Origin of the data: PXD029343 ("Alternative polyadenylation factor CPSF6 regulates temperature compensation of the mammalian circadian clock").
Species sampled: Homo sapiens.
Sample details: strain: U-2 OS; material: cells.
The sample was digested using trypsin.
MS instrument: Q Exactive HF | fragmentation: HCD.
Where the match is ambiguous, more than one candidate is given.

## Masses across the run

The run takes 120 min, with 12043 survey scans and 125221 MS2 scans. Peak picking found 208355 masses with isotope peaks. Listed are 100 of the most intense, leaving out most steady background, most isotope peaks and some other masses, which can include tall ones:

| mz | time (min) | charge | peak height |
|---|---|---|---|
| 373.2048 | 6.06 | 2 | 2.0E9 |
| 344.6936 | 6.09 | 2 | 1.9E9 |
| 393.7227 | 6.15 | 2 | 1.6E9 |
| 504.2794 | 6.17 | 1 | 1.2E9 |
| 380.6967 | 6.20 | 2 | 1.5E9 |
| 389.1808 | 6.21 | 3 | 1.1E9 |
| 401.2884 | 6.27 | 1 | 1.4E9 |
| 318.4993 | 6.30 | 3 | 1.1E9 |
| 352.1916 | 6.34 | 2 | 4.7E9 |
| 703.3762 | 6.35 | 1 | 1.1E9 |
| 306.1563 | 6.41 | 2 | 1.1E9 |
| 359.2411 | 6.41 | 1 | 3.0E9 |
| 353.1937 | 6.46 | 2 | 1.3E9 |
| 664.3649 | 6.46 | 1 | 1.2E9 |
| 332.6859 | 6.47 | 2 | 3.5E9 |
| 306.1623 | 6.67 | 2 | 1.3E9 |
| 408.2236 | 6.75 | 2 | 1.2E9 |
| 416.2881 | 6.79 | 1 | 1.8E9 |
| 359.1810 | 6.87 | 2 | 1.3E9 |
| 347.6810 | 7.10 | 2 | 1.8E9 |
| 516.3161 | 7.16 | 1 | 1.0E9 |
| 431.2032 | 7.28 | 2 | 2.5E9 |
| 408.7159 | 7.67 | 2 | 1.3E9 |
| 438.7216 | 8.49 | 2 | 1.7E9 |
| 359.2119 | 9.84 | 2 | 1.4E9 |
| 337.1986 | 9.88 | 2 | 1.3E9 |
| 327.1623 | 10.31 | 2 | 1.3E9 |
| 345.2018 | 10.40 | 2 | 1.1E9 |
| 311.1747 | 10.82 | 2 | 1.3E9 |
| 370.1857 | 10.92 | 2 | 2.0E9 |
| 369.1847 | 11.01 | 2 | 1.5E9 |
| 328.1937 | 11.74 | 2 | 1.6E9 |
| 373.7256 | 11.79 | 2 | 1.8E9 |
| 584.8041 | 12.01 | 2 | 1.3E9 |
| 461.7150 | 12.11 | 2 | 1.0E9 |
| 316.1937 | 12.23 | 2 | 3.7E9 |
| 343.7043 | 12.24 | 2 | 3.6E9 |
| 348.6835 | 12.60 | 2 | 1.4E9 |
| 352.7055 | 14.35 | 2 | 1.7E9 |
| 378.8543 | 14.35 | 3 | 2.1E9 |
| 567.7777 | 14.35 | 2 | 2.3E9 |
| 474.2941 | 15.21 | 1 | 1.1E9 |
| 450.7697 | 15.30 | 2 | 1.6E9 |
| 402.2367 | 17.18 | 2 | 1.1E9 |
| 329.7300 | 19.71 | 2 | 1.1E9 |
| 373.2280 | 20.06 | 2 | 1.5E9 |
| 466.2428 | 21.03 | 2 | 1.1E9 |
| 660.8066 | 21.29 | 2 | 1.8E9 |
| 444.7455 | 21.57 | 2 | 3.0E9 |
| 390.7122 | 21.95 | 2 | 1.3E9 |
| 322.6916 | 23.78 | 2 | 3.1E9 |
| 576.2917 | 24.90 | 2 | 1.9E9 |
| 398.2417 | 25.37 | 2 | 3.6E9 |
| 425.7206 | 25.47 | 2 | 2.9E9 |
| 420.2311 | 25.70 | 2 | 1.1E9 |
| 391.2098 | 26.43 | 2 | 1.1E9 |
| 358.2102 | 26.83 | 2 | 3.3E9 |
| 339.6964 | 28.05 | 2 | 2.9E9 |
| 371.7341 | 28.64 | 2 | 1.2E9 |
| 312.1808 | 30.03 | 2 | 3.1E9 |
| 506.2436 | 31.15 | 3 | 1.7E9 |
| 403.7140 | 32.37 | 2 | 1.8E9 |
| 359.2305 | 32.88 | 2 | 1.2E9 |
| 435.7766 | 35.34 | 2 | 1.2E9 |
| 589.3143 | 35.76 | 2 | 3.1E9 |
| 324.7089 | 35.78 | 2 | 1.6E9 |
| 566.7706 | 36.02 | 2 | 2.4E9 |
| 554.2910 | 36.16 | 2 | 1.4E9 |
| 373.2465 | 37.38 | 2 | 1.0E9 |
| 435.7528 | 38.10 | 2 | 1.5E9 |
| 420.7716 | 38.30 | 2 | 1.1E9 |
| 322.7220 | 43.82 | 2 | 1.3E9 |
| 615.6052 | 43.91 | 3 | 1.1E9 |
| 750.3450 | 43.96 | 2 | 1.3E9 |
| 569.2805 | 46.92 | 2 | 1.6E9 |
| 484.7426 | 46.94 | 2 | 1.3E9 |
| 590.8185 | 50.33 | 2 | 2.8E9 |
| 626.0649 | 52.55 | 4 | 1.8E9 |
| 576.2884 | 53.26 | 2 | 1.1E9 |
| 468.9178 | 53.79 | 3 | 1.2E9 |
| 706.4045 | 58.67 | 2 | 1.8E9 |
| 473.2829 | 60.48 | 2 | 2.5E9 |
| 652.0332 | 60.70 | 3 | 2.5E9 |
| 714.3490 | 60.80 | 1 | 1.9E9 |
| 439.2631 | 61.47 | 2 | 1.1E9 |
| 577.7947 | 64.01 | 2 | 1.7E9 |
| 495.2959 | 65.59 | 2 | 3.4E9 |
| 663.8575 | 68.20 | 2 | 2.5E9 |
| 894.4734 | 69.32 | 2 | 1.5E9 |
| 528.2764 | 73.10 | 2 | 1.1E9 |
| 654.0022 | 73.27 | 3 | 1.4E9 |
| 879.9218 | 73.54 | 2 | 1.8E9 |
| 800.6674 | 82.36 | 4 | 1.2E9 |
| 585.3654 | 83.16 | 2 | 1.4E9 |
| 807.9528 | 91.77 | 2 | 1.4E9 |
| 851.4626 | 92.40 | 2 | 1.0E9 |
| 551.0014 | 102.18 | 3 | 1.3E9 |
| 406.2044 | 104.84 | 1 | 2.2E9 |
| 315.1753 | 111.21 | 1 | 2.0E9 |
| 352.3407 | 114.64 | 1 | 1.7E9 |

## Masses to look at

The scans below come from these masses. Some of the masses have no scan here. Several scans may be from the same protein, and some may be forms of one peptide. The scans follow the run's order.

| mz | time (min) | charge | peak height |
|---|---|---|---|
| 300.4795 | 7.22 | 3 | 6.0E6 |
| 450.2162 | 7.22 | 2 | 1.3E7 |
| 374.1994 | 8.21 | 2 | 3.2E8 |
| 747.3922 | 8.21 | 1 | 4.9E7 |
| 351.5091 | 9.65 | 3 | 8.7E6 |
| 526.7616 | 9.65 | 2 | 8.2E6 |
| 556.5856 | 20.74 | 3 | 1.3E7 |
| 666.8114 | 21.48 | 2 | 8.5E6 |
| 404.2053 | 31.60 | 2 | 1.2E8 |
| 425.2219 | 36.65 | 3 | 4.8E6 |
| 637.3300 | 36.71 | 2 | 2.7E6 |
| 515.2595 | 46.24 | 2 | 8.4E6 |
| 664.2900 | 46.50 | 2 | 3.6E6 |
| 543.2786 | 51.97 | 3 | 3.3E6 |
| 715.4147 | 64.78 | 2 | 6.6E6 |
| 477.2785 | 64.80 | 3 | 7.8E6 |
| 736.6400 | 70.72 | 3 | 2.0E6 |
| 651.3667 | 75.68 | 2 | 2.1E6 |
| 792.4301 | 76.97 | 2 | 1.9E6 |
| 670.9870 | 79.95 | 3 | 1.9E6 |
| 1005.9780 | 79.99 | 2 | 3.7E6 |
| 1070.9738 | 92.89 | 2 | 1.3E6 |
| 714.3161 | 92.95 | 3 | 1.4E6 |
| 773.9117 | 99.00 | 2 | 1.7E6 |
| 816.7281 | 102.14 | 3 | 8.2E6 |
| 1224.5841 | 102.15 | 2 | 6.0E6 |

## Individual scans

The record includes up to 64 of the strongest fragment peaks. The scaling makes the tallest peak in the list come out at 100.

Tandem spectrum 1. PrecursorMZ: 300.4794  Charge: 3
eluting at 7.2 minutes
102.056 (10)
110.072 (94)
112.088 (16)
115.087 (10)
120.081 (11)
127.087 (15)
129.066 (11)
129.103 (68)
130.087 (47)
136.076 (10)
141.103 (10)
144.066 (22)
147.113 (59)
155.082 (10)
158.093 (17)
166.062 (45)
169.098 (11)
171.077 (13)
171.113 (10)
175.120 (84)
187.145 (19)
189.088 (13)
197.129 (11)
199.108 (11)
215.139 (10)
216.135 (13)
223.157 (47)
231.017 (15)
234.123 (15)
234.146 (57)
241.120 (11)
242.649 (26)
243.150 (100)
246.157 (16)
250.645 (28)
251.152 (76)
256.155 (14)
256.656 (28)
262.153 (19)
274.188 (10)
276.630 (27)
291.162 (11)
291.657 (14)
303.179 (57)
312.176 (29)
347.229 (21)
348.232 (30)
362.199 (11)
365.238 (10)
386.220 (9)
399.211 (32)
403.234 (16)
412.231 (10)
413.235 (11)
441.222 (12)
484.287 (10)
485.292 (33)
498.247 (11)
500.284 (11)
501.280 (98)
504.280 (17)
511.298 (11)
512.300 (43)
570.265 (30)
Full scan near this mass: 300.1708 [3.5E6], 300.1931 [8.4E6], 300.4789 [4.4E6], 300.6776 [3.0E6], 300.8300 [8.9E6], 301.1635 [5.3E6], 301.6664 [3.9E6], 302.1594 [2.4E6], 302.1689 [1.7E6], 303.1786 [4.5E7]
Fragment matches:
102.056 imm. E
110.072 imm. H
112.088 imm. R-NH3
158.093 y1-NH3
175.120 y1
189.088 a2
276.630 y4-H2O^2
312.176 y2
441.222 y3
570.265 y4
Possible peptides:
1) DTIEEHR: fairly high

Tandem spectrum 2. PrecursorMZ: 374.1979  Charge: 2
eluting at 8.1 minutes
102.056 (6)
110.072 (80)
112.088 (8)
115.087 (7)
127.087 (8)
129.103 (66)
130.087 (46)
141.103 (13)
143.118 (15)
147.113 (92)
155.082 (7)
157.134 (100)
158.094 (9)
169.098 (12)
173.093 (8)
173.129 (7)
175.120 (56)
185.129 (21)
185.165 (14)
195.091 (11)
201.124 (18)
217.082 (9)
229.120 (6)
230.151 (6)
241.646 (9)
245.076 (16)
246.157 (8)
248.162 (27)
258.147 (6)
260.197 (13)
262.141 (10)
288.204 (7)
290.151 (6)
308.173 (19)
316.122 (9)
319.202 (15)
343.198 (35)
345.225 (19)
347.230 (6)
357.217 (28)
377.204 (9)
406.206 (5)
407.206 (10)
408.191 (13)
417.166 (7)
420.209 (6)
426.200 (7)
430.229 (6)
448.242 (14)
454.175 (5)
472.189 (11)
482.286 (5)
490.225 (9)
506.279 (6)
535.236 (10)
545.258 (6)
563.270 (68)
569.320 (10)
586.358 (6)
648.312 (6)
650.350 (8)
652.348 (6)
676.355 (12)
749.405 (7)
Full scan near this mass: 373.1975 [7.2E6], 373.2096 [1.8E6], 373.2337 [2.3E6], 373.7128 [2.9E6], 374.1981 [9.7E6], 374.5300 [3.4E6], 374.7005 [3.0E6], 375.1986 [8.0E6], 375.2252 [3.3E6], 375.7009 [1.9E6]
Fragment matches:
102.056 imm. E
129.103 y1-H2O
130.087 y1-NH3
147.113 y1
157.134 a2
185.129 b2
230.151 y2-H2O
248.162 y2
319.202 y3
417.166 DEAT internal
430.229 y4-H2O
448.242 y4
545.258 y5-H2O
563.270 y5
676.355 y6
Possible peptides:
1) ALDEATK: high

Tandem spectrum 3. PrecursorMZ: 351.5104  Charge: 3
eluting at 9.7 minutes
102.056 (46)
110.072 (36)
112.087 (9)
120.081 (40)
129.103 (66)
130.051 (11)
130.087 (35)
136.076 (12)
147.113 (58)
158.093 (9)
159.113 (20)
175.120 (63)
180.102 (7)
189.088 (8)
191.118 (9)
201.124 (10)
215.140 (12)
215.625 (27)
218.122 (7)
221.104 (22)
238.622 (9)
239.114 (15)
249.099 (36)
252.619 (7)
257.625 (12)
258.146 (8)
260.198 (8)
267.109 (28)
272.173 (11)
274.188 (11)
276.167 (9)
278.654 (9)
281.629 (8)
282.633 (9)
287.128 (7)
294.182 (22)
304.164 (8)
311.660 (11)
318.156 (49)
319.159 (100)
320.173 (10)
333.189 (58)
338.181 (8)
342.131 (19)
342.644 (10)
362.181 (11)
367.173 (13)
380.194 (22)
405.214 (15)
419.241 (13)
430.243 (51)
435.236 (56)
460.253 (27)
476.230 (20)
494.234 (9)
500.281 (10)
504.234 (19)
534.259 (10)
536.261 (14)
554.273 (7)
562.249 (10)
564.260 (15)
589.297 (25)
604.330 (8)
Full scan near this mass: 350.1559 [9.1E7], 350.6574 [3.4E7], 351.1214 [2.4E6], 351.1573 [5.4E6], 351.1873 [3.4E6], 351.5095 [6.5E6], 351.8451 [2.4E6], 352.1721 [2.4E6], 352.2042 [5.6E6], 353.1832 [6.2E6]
Fragment matches:
102.056 a1
110.072 imm. H
112.087 imm. R-NH3
158.093 y1-NH3
175.120 y1
215.625 y4^2
239.114 a2
249.099 b2-H2O
267.109 b2
276.167 y2
333.189 y3
362.181 b3-H2O
380.194 b3
430.243 y4
476.230 b4-H2O
494.234 b4
Possible peptides:
1) EHLNEPGTR: high

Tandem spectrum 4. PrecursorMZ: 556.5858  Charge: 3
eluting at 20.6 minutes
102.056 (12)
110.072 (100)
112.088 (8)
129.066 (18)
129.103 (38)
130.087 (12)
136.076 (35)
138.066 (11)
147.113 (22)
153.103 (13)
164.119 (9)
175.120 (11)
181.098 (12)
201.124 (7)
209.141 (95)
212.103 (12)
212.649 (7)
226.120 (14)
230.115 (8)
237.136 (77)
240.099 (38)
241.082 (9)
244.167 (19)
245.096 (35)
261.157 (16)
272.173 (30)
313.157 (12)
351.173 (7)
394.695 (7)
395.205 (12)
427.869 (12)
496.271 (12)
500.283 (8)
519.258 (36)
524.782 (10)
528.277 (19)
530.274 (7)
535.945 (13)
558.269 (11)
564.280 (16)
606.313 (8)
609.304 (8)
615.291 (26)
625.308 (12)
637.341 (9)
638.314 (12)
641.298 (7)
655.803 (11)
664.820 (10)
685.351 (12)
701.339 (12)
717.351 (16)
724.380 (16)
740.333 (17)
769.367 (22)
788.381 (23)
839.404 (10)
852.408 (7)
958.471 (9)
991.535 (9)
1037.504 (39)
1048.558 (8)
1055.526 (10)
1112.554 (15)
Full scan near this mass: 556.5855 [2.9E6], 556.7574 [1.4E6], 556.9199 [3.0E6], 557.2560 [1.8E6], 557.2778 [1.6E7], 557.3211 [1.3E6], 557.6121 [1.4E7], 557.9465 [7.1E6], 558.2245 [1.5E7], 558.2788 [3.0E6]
Fragment matches:
102.056 a1
110.072 imm. H
112.088 imm. R-NH3
175.120 y1
230.115 a2
240.099 b2-H2O
241.082 b2-NH3
272.173 y2
313.157 y5^2
427.869 y11^3
519.258 y9^2
609.304 y11-CH4SO^2
625.308 y5
641.298 y11^2
740.333 y6
839.404 y7
1037.504 y9
Possible peptides:
1) EQEPM(+15.99)PTVDSHEPR: high

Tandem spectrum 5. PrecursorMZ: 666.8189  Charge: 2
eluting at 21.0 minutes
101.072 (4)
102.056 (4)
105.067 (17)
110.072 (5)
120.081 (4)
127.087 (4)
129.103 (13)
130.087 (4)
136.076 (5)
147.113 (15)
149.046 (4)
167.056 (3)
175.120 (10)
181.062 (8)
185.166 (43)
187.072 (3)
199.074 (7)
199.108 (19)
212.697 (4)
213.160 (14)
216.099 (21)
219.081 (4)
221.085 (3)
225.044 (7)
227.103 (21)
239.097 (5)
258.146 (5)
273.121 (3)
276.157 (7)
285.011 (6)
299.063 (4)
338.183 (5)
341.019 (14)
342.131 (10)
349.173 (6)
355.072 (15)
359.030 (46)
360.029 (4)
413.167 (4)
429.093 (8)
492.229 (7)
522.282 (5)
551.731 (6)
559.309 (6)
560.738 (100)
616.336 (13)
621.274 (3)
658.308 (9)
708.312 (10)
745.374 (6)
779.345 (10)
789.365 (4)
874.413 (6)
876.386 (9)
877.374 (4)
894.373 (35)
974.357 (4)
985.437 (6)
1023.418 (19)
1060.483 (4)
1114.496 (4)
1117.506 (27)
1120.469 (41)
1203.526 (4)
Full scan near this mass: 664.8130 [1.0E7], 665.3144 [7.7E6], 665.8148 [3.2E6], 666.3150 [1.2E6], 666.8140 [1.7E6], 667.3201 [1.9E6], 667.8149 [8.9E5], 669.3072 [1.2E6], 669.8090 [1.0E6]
Fragment matches:
102.056 imm. E
129.103 y1-H2O
130.087 y1-NH3
147.113 y1
185.166 a2
187.072 DA internal
199.108 PE-CO internal
213.160 b2
227.103 PE internal
258.146 y2-H2O
276.157 y2
342.131 PED internal
413.167 PEDA internal
492.229 y4
551.731 y10-H2O^2
560.738 y10^2
621.274 y5
658.308 prec-NH3^2
708.312 y6
779.345 y7
894.373 y8
1023.418 y9
1120.469 y10
Possible peptides:
1) VIPEDASESEEK: high

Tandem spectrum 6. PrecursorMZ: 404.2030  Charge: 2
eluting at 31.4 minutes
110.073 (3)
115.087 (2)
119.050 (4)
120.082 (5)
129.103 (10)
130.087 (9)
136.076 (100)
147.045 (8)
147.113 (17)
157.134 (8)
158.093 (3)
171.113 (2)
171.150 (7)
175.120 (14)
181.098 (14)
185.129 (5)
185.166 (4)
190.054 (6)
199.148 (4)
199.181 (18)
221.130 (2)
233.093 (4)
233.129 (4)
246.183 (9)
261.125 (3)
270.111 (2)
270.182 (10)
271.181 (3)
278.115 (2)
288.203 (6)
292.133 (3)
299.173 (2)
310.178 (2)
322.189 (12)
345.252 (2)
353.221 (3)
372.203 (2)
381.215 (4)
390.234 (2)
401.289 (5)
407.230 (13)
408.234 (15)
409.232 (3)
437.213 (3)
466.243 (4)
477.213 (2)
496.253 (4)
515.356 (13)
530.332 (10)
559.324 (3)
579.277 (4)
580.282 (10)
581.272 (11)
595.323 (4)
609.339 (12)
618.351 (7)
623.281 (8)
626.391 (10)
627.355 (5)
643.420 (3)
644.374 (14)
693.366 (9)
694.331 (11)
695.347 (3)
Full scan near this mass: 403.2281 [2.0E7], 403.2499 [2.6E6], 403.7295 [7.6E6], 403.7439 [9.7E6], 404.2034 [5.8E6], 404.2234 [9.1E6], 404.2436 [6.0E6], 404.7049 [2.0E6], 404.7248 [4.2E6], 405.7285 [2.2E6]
Fragment matches:
129.103 y1-H2O
130.087 y1-NH3
147.113 y1
190.054 b1
246.183 y2
372.203 prec-CH4SO^2
390.234 y4
618.351 y6
Possible peptides:
1) (+42.01)-M(+15.99)DLSGVK: medium
2) LAADDFR: very low
More than one peptide fits the precursor and some of the fragments.

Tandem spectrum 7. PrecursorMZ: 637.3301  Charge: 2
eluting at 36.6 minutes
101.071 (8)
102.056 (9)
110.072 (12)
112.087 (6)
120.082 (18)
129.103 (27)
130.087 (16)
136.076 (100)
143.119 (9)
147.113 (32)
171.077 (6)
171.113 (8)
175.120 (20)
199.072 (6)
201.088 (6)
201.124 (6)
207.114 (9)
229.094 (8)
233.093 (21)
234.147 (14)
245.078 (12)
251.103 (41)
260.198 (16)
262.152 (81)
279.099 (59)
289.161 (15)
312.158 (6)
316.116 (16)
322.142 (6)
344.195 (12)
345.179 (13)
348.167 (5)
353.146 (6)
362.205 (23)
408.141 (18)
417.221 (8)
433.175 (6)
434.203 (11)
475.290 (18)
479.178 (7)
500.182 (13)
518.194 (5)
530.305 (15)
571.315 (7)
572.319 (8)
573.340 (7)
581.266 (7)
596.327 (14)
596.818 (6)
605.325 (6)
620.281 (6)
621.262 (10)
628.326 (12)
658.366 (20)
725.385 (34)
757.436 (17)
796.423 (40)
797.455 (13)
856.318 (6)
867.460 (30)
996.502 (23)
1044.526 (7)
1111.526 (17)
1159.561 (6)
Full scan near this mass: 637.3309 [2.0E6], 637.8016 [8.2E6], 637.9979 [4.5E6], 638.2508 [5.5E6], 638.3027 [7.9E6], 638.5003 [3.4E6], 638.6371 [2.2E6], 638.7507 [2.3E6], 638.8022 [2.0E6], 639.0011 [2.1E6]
Fragment matches:
102.056 a1
110.072 imm. H
129.103 y1-H2O
130.087 y1-NH3
147.113 y1
199.072 b2-H2O
260.198 y2
312.158 b3-H2O
434.203 b8-H2O^2
605.325 prec-CH4SO^2
628.326 prec-H2O^2
797.455 y7
Possible peptides:
1) ESLM(+15.99)SHAIELK: fairly high
Likely also present: YDEAASYIQSK [z=2] - y2 234.147, b2 279.099, y3 362.205, b3 408.141, y4 475.290, b4 479.178, y6 725.385, y7 796.423, y8 867.460, y9 996.502, y10 1111.526

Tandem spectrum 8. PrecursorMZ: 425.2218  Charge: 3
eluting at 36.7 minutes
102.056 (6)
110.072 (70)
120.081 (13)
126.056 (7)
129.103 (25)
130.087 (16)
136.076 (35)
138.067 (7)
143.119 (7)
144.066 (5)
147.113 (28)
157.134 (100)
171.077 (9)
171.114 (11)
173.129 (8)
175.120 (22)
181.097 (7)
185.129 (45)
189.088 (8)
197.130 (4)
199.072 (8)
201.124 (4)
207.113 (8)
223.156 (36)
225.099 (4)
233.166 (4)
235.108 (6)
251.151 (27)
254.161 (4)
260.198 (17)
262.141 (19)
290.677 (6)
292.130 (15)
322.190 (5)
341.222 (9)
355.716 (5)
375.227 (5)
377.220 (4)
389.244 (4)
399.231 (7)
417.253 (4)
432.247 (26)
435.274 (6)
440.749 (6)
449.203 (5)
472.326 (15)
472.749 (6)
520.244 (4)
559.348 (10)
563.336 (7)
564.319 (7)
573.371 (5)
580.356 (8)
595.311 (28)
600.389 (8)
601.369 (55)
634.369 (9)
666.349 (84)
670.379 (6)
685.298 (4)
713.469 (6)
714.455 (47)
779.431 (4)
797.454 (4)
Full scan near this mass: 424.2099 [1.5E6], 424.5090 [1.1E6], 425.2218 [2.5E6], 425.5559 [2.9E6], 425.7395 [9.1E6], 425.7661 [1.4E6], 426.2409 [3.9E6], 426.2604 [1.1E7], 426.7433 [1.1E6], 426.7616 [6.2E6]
The same neutral mass as scan 7, in a different charge state and at about the same time. The peaks in common include scan 7's y1, y2 and y7.
Fragment matches:
102.056 a1
110.072 imm. H
129.103 y1-H2O
130.087 y1-NH3
147.113 y1
189.088 a2
199.072 b2-H2O
260.198 y2
355.716 y6^2
389.244 y3
399.231 y7^2
440.749 y8-CH4SO^2
472.749 y8^2
797.454 y7
Possible peptides:
1) ESLM(+15.99)SHAIELK: high

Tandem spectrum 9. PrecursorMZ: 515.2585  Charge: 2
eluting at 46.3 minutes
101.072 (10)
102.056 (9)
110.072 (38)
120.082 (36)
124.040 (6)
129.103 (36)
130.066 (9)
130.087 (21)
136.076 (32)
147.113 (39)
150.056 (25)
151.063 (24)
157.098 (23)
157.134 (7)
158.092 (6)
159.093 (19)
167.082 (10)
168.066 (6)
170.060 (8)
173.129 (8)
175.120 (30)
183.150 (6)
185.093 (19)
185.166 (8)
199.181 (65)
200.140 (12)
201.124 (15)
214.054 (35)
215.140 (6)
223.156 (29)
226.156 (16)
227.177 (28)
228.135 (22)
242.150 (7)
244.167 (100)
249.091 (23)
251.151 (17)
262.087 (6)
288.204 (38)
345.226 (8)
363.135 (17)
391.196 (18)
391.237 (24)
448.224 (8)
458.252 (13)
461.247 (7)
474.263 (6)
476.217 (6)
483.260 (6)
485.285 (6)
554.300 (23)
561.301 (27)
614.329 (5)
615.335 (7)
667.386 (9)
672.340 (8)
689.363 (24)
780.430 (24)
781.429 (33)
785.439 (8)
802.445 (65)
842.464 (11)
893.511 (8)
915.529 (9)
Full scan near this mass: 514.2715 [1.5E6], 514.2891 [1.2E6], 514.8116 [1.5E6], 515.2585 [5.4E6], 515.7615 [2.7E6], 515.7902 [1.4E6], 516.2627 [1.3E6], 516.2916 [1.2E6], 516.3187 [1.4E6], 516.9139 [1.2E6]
Fragment matches:
120.082 imm. F
129.103 y1-H2O
130.087 y1-NH3
136.076 imm. Y
147.113 y1
185.093 b2-CH4SO
226.156 y2-H2O
244.167 y2
249.091 b2
363.135 b3
391.237 y3
448.224 a4
476.217 b4
483.260 prec-CH4SO^2
554.300 y4
667.386 y5
781.429 y6
Possible peptides:
1) TM(+15.99)NIYFPK: high
Likely also present: IILQSEGLR [z=2] - y1 175.120, b2 227.177, y2 288.204, y3 345.226, y5 561.301, y6 689.363, y7 802.445, y8 915.529

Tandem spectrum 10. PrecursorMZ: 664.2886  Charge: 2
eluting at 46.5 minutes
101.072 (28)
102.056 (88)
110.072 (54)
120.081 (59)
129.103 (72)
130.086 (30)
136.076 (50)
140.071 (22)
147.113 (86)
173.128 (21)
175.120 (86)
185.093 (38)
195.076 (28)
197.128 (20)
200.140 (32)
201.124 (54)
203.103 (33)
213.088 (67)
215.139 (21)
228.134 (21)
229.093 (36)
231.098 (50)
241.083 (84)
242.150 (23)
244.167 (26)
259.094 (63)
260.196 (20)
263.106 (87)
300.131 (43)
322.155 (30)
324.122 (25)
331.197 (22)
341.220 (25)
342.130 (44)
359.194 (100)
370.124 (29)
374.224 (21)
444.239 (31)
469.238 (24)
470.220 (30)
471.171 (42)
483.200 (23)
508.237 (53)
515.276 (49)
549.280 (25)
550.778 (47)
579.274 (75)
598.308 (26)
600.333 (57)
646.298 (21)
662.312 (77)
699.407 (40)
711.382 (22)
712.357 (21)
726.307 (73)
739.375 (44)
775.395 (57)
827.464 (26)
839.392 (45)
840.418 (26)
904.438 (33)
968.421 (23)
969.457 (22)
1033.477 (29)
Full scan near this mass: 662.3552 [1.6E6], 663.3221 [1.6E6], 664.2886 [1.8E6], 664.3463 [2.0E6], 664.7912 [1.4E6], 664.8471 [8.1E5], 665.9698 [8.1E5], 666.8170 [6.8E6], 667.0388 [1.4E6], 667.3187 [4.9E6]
Fragment matches:
102.056 a1
175.120 y1
203.103 a2
213.088 b2-H2O
231.098 b2
322.155 y2
342.130 b3-H2O
444.239 y3-CH4SO
471.171 b4-H2O
508.237 y3
515.276 y4-CH4SO
579.274 y4
662.312 y5-CH4SO
726.307 y5
775.395 y6-CH4SO
839.392 y6
904.438 y7-CH4SO
1033.477 y8-CH4SO
Possible peptides:
1) ETEELM(+15.99)AWM(+15.99)R: high

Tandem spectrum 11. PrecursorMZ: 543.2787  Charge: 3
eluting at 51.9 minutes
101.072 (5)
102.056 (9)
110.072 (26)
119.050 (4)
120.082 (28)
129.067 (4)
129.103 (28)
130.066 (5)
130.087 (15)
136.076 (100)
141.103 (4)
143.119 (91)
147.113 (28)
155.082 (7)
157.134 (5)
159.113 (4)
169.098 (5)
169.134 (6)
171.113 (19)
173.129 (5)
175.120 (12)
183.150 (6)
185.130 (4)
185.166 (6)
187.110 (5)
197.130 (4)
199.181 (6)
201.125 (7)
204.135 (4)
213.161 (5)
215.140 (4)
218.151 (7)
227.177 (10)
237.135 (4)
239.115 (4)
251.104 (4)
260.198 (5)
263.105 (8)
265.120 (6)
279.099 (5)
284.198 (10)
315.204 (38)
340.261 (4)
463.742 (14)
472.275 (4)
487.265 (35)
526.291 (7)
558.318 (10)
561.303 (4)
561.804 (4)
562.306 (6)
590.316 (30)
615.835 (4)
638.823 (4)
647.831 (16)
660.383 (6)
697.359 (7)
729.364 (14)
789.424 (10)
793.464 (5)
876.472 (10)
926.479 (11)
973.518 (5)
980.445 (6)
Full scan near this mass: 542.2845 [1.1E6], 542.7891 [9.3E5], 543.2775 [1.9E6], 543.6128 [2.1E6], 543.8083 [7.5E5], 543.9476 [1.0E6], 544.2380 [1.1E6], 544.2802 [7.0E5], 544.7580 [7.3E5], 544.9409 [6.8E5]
Fragment matches:
102.056 imm. E
110.072 imm. H
129.103 y1-H2O
130.087 y1-NH3
136.076 imm. Y
141.103 PA-CO internal
143.119 a2
147.113 y1
155.082 GP internal
169.098 PA internal
169.134 PV-CO internal
171.113 b2
197.130 PV internal
201.125 y2-NH3
218.151 y2
237.135 VH internal
251.104 YD-CO internal
279.099 YD internal
315.204 y3
463.742 y8^2
558.318 y11-CH4SO^2
561.303 y5
561.804 y10^2
562.306 y10^2+i
590.316 y11^2
638.823 y12-H2O^2
647.831 y12^2
660.383 y6
697.359 y13-CH4SO^2
729.364 y13^2
789.424 y7
926.479 y8
Possible peptides:
1) GLYDGPVHEVM(+15.99)VPAK: high

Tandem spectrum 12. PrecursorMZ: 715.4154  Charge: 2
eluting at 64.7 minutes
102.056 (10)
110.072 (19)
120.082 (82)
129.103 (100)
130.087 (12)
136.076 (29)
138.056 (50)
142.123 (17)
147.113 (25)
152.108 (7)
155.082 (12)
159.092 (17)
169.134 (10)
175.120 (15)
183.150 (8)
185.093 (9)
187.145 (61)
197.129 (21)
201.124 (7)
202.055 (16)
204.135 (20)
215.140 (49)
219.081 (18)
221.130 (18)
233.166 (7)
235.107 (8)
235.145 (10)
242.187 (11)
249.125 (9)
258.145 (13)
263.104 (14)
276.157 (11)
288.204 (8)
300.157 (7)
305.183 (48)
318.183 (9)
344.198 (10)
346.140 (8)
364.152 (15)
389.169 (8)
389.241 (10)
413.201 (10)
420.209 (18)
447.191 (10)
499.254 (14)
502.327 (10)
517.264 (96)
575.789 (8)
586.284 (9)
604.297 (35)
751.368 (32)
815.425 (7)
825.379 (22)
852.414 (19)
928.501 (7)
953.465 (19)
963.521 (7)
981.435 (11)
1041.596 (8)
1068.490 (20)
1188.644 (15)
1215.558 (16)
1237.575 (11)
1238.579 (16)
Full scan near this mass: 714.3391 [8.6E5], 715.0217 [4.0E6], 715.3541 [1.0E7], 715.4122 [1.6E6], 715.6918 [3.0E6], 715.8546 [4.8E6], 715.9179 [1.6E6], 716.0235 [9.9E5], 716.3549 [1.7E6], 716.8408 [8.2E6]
Fragment matches:
102.056 imm. E
129.103 y1-H2O
130.087 y1-NH3
147.113 y1
242.187 b2
258.145 y2-H2O
276.157 y2
389.241 y3
502.327 y4
815.425 b7
928.501 b8
1041.596 b9
1188.644 y10
Possible peptides:
1) KLTEDDLILLEK: fairly high

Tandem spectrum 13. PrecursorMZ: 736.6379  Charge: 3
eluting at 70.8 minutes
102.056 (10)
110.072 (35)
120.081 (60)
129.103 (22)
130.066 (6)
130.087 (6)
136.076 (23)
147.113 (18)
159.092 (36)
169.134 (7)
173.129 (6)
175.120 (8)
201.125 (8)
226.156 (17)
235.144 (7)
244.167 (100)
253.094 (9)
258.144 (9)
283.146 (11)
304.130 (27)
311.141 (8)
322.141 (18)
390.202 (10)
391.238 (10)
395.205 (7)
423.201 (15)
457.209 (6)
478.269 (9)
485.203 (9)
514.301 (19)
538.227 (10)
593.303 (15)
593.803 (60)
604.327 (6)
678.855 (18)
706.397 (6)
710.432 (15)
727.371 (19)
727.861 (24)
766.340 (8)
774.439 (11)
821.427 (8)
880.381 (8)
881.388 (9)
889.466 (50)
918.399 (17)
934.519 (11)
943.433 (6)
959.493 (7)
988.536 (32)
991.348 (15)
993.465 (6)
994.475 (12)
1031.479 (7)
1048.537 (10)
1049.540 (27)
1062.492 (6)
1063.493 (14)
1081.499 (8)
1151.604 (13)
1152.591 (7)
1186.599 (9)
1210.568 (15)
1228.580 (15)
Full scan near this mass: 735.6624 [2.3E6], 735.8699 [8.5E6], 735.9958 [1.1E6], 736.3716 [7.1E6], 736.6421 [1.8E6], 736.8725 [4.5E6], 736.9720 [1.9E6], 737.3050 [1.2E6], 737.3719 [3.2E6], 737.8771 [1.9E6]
Fragment matches:
102.056 imm. E
110.072 imm. H
120.081 imm. F
129.103 y1-H2O
130.066 y2-NH3^2
130.087 y1-NH3
147.113 y1
159.092 imm. W
258.144 y2-H2O
390.202 LFE internal
918.399 y7
991.348 b8
1031.479 y8
Possible peptides:
1) HEM(+15.99)DFDAEWLFENHDEK: fairly high

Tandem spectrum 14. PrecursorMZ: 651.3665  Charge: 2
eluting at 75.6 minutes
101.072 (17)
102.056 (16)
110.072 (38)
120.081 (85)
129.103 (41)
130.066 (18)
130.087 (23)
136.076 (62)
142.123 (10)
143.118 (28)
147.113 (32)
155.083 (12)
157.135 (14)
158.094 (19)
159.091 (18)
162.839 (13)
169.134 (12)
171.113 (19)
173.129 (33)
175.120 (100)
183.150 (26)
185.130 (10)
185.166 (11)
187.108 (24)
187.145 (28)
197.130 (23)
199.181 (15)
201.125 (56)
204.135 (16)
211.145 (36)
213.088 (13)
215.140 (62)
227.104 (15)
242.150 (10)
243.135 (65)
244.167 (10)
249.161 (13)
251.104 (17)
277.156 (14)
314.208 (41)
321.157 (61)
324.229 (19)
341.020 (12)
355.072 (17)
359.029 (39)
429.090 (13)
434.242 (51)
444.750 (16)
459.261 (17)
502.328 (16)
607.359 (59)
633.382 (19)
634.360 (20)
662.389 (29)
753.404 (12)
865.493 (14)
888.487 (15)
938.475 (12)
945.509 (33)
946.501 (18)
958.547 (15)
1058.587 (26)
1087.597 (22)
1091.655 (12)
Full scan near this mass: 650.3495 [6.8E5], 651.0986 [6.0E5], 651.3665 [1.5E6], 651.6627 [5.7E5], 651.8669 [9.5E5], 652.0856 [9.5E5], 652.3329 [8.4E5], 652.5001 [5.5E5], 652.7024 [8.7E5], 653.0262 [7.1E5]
Fragment matches:
102.056 imm. E
129.103 y1-H2O
130.087 y1-NH3
147.113 y1
187.145 a2
197.130 b2-H2O
215.140 b2
502.328 y4
958.547 y8
1087.597 y9
Possible peptides:
1) LTEDDLILLEK: fairly high
Likely also present: IEIGPEPTLFGK [z=2] - y2 204.135, b2 243.135, y6 662.389, y8 888.487, y9 945.509, y10 1058.587

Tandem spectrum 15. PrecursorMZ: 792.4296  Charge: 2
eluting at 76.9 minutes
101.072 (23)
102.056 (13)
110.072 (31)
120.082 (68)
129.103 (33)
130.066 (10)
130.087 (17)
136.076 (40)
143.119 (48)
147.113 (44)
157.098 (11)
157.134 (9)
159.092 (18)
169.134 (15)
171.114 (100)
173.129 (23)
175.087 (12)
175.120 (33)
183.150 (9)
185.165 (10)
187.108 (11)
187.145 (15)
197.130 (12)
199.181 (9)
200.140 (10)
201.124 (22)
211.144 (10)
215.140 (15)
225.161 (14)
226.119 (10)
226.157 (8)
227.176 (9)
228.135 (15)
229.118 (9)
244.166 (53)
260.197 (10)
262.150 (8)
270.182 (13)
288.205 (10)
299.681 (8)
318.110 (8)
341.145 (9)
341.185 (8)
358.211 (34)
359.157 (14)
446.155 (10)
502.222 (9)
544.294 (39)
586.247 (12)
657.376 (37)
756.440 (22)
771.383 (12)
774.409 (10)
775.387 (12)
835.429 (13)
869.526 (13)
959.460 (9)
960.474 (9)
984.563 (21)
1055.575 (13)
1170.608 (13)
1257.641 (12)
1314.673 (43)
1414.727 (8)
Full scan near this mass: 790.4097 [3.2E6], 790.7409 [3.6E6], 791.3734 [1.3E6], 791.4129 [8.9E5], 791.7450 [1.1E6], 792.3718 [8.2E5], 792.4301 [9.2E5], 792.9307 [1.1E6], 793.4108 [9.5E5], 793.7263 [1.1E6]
Fragment matches:
129.103 y1-H2O
130.087 y1-NH3
143.119 a2
147.113 y1
157.098 VG internal
159.092 imm. W
171.114 b2
201.124 DL-CO internal
226.157 y2-H2O
228.135 AVG internal
229.118 DL internal
244.166 y2
270.182 b3
341.185 y3-NH3
358.211 y3
359.157 VGSD internal
544.294 y4
657.376 y5
756.440 y6
869.526 y7
984.563 y8
1055.575 y9
1170.608 y10
1257.641 y11
1314.673 y12
Possible peptides:
1) VAVGSDADLVIWNPK: high

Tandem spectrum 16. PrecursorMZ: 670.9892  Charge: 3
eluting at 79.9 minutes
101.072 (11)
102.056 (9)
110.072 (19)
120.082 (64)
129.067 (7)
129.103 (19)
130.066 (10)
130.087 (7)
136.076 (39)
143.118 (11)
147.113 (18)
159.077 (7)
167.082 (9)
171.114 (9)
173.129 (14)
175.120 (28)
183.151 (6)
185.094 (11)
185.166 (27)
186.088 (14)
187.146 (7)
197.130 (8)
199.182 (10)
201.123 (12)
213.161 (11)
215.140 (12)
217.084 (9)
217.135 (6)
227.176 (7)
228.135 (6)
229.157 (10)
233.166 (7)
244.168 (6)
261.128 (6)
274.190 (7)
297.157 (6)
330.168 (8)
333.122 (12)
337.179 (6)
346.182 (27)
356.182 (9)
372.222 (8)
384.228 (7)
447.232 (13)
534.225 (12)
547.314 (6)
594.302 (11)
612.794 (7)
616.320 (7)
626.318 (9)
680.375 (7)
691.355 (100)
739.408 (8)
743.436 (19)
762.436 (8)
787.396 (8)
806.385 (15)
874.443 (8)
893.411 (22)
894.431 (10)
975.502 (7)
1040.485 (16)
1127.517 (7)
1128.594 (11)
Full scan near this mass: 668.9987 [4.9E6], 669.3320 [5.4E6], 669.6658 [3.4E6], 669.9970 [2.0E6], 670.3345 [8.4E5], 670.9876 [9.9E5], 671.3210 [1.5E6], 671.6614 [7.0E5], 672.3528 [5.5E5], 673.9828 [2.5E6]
Fragment matches:
101.072 imm. Q
120.082 imm. F
143.118 LG-CO internal
159.077 TG internal
167.082 PS-H2O internal
171.114 LG internal
175.120 y1
185.094 PS internal
186.088 b2
228.135 GLG internal
261.128 M(+15.99)L internal
333.122 b3
337.179 y7-H2O^2
346.182 y4
447.232 y5
534.225 PSFSD internal
594.302 y6
612.794 y12^2
616.320 b6
691.355 y7
806.385 y8
893.411 y9
1040.485 y10
1127.517 y11
Possible peptides:
1) GQM(+15.99)LGLGNPSFSDPFTGGGR: high

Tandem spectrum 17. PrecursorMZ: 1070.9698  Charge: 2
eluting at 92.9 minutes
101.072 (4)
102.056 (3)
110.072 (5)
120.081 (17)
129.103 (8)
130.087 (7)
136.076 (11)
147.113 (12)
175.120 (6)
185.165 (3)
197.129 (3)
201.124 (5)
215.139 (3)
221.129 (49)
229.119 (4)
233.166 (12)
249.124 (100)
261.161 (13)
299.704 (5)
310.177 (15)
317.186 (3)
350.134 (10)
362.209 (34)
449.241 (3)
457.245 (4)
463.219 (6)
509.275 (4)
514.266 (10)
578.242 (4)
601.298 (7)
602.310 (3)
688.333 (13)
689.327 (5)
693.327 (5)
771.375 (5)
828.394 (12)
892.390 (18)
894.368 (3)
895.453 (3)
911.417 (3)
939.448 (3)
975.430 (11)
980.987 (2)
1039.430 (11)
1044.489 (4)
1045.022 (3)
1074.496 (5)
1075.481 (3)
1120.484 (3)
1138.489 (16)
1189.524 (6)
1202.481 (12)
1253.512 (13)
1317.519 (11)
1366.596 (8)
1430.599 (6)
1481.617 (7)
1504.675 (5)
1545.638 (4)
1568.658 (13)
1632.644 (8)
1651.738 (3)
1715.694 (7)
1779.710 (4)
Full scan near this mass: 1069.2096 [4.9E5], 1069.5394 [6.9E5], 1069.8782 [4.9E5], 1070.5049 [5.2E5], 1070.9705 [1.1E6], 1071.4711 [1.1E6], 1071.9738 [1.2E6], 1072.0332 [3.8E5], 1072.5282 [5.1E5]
Fragment matches:
120.081 imm. F
129.103 y1-H2O
130.087 y1-NH3
136.076 imm. Y
147.113 y1
201.124 DL-CO internal
221.129 a2
229.119 DL internal
233.166 FI-CO internal
249.124 b2
261.161 FI internal
310.177 y2
350.134 FSD internal
362.209 b3
457.245 y3
463.219 IFSD internal
509.275 b4
514.266 y4
601.298 y5
688.333 y6
693.327 b6-H2O
828.394 y8-CH4SO
892.390 y8
939.448 b8
975.430 y9-CH4SO
1039.430 y9
1138.489 y10-CH4SO
1202.481 y10
1253.512 y11-CH4SO
1317.519 y11
1366.596 y12-CH4SO
1430.599 y12
1545.638 y13
1568.658 y14-CH4SO
1632.644 y14
1779.710 y15
Possible peptides:
1) TFIFSDLDYM(+15.99)GM(+15.99)SSGFYK: high

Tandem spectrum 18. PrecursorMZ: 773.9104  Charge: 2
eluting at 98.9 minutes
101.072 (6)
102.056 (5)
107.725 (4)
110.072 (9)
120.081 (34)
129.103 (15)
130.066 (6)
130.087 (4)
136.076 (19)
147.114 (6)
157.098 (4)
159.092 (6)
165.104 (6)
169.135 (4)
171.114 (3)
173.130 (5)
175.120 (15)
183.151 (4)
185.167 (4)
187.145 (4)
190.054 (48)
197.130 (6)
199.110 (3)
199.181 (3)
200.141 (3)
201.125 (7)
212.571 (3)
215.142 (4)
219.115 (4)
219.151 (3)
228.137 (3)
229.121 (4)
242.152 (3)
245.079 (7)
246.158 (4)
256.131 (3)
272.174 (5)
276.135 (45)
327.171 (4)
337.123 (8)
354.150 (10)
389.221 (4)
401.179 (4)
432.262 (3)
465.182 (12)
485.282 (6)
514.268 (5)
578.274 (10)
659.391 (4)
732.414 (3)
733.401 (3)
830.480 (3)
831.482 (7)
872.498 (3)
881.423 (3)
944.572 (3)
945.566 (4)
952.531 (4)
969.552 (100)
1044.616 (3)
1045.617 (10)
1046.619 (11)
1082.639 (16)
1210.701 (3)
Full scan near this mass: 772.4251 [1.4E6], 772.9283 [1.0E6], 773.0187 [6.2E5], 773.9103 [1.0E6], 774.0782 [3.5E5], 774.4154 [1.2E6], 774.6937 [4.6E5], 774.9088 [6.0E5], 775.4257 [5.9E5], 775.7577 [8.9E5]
Fragment matches:
101.072 imm. Q
120.081 imm. F
169.135 PV-CO internal
171.114 LG internal
173.130 SL-CO internal
175.120 y1
190.054 b1
197.130 PV internal
200.141 NL-CO internal
201.125 SL internal
228.137 NL internal
242.152 QL internal
276.135 FQ internal
337.123 b2
389.221 FQL internal
432.262 y4
465.182 b3
485.282 y9^2
514.268 b4-CH4SO
578.274 b4
659.391 y6
872.498 y8
952.531 y9-NH3
969.552 y9
1082.639 y10
1210.701 y11
Possible peptides:
1) (+42.01)-M(+15.99)FQLPVNNLGSLR: high

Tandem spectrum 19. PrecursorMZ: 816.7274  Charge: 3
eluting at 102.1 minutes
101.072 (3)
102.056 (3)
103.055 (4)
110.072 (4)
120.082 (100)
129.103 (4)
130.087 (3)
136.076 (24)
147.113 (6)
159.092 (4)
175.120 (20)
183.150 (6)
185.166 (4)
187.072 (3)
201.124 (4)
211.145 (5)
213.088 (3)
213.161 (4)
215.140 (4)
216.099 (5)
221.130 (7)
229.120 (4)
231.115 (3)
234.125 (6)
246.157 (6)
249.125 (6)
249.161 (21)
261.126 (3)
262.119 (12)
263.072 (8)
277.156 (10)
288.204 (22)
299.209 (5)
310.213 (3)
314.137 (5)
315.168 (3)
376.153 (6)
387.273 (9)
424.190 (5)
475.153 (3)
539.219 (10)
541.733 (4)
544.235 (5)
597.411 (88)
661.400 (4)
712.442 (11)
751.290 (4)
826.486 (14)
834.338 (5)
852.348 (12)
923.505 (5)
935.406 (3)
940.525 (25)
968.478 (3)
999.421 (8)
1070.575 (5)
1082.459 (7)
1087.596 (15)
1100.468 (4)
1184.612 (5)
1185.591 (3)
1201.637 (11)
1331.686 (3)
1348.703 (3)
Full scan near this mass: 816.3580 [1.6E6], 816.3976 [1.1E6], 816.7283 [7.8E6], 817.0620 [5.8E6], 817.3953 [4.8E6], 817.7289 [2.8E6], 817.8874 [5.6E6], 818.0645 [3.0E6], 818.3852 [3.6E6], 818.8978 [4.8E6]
Fragment matches:
120.082 imm. F
136.076 imm. Y
175.120 y1
183.150 PL-CO internal
185.166 LV-CO internal
211.145 PL internal
213.088 DP internal
213.161 LV internal
221.130 TF-CO internal
231.115 TF-H2O internal
234.125 FN-CO internal
249.125 TF internal
249.161 a2
261.126 LM(+15.99) internal
262.119 FN internal
263.072 M(+15.99)D internal
277.156 b2
288.204 y2
299.209 y5^2
310.213 PLV internal
314.137 PDT internal
376.153 LM(+15.99)D internal
387.273 y3
424.190 b3
475.153 M(+15.99)DPD internal
539.219 b4
597.411 y5
712.442 y6
826.486 y7
834.338 b7-H2O
852.348 b7
923.505 y8-NH3
940.525 y8
999.421 b8
1070.575 y9-NH3
1082.459 b9-H2O
1087.596 y9
1100.468 b9
1184.612 y10-NH3
1201.637 y10
1331.686 y11-NH3
1348.703 y11
Possible peptides:
1) YLM(+15.99)DPDTFTFNFNNDPLVLR: high

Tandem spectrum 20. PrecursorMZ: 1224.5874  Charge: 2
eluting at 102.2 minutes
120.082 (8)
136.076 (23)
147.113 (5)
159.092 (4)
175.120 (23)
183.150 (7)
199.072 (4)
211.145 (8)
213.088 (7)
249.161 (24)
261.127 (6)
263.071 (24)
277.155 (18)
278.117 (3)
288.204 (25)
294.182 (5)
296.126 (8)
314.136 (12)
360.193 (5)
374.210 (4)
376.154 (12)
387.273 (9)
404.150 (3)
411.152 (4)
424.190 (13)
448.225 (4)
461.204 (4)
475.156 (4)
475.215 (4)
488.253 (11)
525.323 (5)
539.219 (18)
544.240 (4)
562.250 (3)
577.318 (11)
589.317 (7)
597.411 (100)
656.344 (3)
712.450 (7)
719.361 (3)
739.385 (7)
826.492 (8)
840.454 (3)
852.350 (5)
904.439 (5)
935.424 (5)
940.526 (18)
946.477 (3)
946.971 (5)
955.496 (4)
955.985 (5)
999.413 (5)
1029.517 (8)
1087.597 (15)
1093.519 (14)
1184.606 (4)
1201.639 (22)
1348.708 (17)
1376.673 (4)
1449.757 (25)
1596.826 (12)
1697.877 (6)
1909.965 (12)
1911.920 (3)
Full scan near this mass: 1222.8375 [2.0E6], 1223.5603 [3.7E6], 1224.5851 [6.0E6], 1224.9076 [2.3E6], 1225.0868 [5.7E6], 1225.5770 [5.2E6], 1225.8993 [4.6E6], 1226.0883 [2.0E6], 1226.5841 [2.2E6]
The same neutral mass as scan 19, at another charge and at about the same time. The peaks in common include scan 19's y1, y2, y3, y5, y8, y9, y10 and y11.
Fragment matches:
120.082 imm. F
136.076 imm. Y
175.120 y1
183.150 PL-CO internal
211.145 PL internal
213.088 DP internal
249.161 a2
261.127 LM(+15.99) internal
263.071 M(+15.99)D internal
277.155 b2
288.204 y2
296.126 PDT-H2O internal
314.136 PDT internal
360.193 b3-CH4SO
376.154 LM(+15.99)D internal
387.273 y3
424.190 b3
461.204 PDTF internal
539.219 b4
562.250 PDTFT internal
597.411 y5
852.350 b7
935.424 b8-CH4SO
940.526 y8
946.477 y16-H2O^2
946.971 y16-NH3^2
999.413 b8
1087.597 y9
1184.606 y10-NH3
1201.639 y10
1348.708 y11
1449.757 y12
1596.826 y13
1697.877 y14
1909.965 y16
Possible peptides:
1) YLM(+15.99)DPDTFTFNFNNDPLVLR: high

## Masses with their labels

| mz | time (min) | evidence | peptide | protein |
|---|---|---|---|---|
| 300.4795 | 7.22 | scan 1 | DTIEEHR | WARS1 |
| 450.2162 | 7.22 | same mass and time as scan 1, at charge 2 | DTIEEHR | WARS1 |
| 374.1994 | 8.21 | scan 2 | ALDEATK | ACADM |
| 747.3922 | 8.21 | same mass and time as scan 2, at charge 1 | ALDEATK | ACADM |
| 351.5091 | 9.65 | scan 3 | EHLNEPGTR | PLAA |
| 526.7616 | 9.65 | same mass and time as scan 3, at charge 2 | EHLNEPGTR | PLAA |
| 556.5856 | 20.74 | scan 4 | EQEPM(+15.99)PTVDSHEPR | JPT2 |
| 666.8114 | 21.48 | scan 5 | VIPEDASESEEK | ADNP |
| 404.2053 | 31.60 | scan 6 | (+42.01)-M(+15.99)DLSGVK (uncertain) | RNPS1 (or a close relative), if the peptide is right |
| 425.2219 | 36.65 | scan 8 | ESLM(+15.99)SHAIELK | PLAA |
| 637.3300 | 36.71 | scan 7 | ESLM(+15.99)SHAIELK | PLAA |
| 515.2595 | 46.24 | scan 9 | TM(+15.99)NIYFPK | PLAA |
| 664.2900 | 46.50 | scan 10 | ETEELM(+15.99)AWM(+15.99)R | TRAP1 |
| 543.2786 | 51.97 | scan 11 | GLYDGPVHEVM(+15.99)VPAK | DPYSL4 |
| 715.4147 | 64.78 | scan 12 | KLTEDDLILLEK | PLAA |
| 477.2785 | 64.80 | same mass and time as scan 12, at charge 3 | KLTEDDLILLEK | PLAA |
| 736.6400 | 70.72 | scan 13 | HEM(+15.99)DFDAEWLFENHDEK | ADNP |
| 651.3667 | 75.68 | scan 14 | LTEDDLILLEK | PLAA |
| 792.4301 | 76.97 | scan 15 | VAVGSDADLVIWNPK | DPYSL4 |
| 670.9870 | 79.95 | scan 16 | GQM(+15.99)LGLGNPSFSDPFTGGGR | PLAA |
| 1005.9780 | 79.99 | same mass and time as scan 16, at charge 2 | GQM(+15.99)LGLGNPSFSDPFTGGGR | PLAA |
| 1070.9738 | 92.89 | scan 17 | TFIFSDLDYM(+15.99)GM(+15.99)SSGFYK | WARS1 |
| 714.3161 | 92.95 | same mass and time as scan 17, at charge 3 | TFIFSDLDYM(+15.99)GM(+15.99)SSGFYK | WARS1 |
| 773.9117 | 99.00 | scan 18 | (+42.01)-M(+15.99)FQLPVNNLGSLR | ADNP |
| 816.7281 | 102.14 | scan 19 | YLM(+15.99)DPDTFTFNFNNDPLVLR | APOBEC3B |
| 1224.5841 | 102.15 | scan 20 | YLM(+15.99)DPDTFTFNFNNDPLVLR | APOBEC3B |

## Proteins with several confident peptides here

- Scans 1 and 17: 2 peptides of Tryptophan--tRNA ligase, cytoplasmic (WARS1, P23381). These scans cover residues 232-249 and 382-388 of its 471 residues.
- Scans 3, 7, 8, 9, 12, 14 and 16: 6 peptides of Phospholipase A-2-activating protein (PLAA, Q9Y263). These scans cover residues 341-349, 457-476, 530-537, 567-578 and 681-691 of its 795 residues.
- Scans 5, 13 and 18: 3 peptides of Activity-dependent neuroprotector homeobox protein (ADNP, Q9H2P0). These scans cover residues 1-13, 836-852 and 915-926 of its 1102 residues.
- Scans 11 and 15: 2 peptides of Dihydropyrimidinase-related protein 4 (DPYSL4, O14531). These scans cover residues 401-415 and 497-511 of its 572 residues.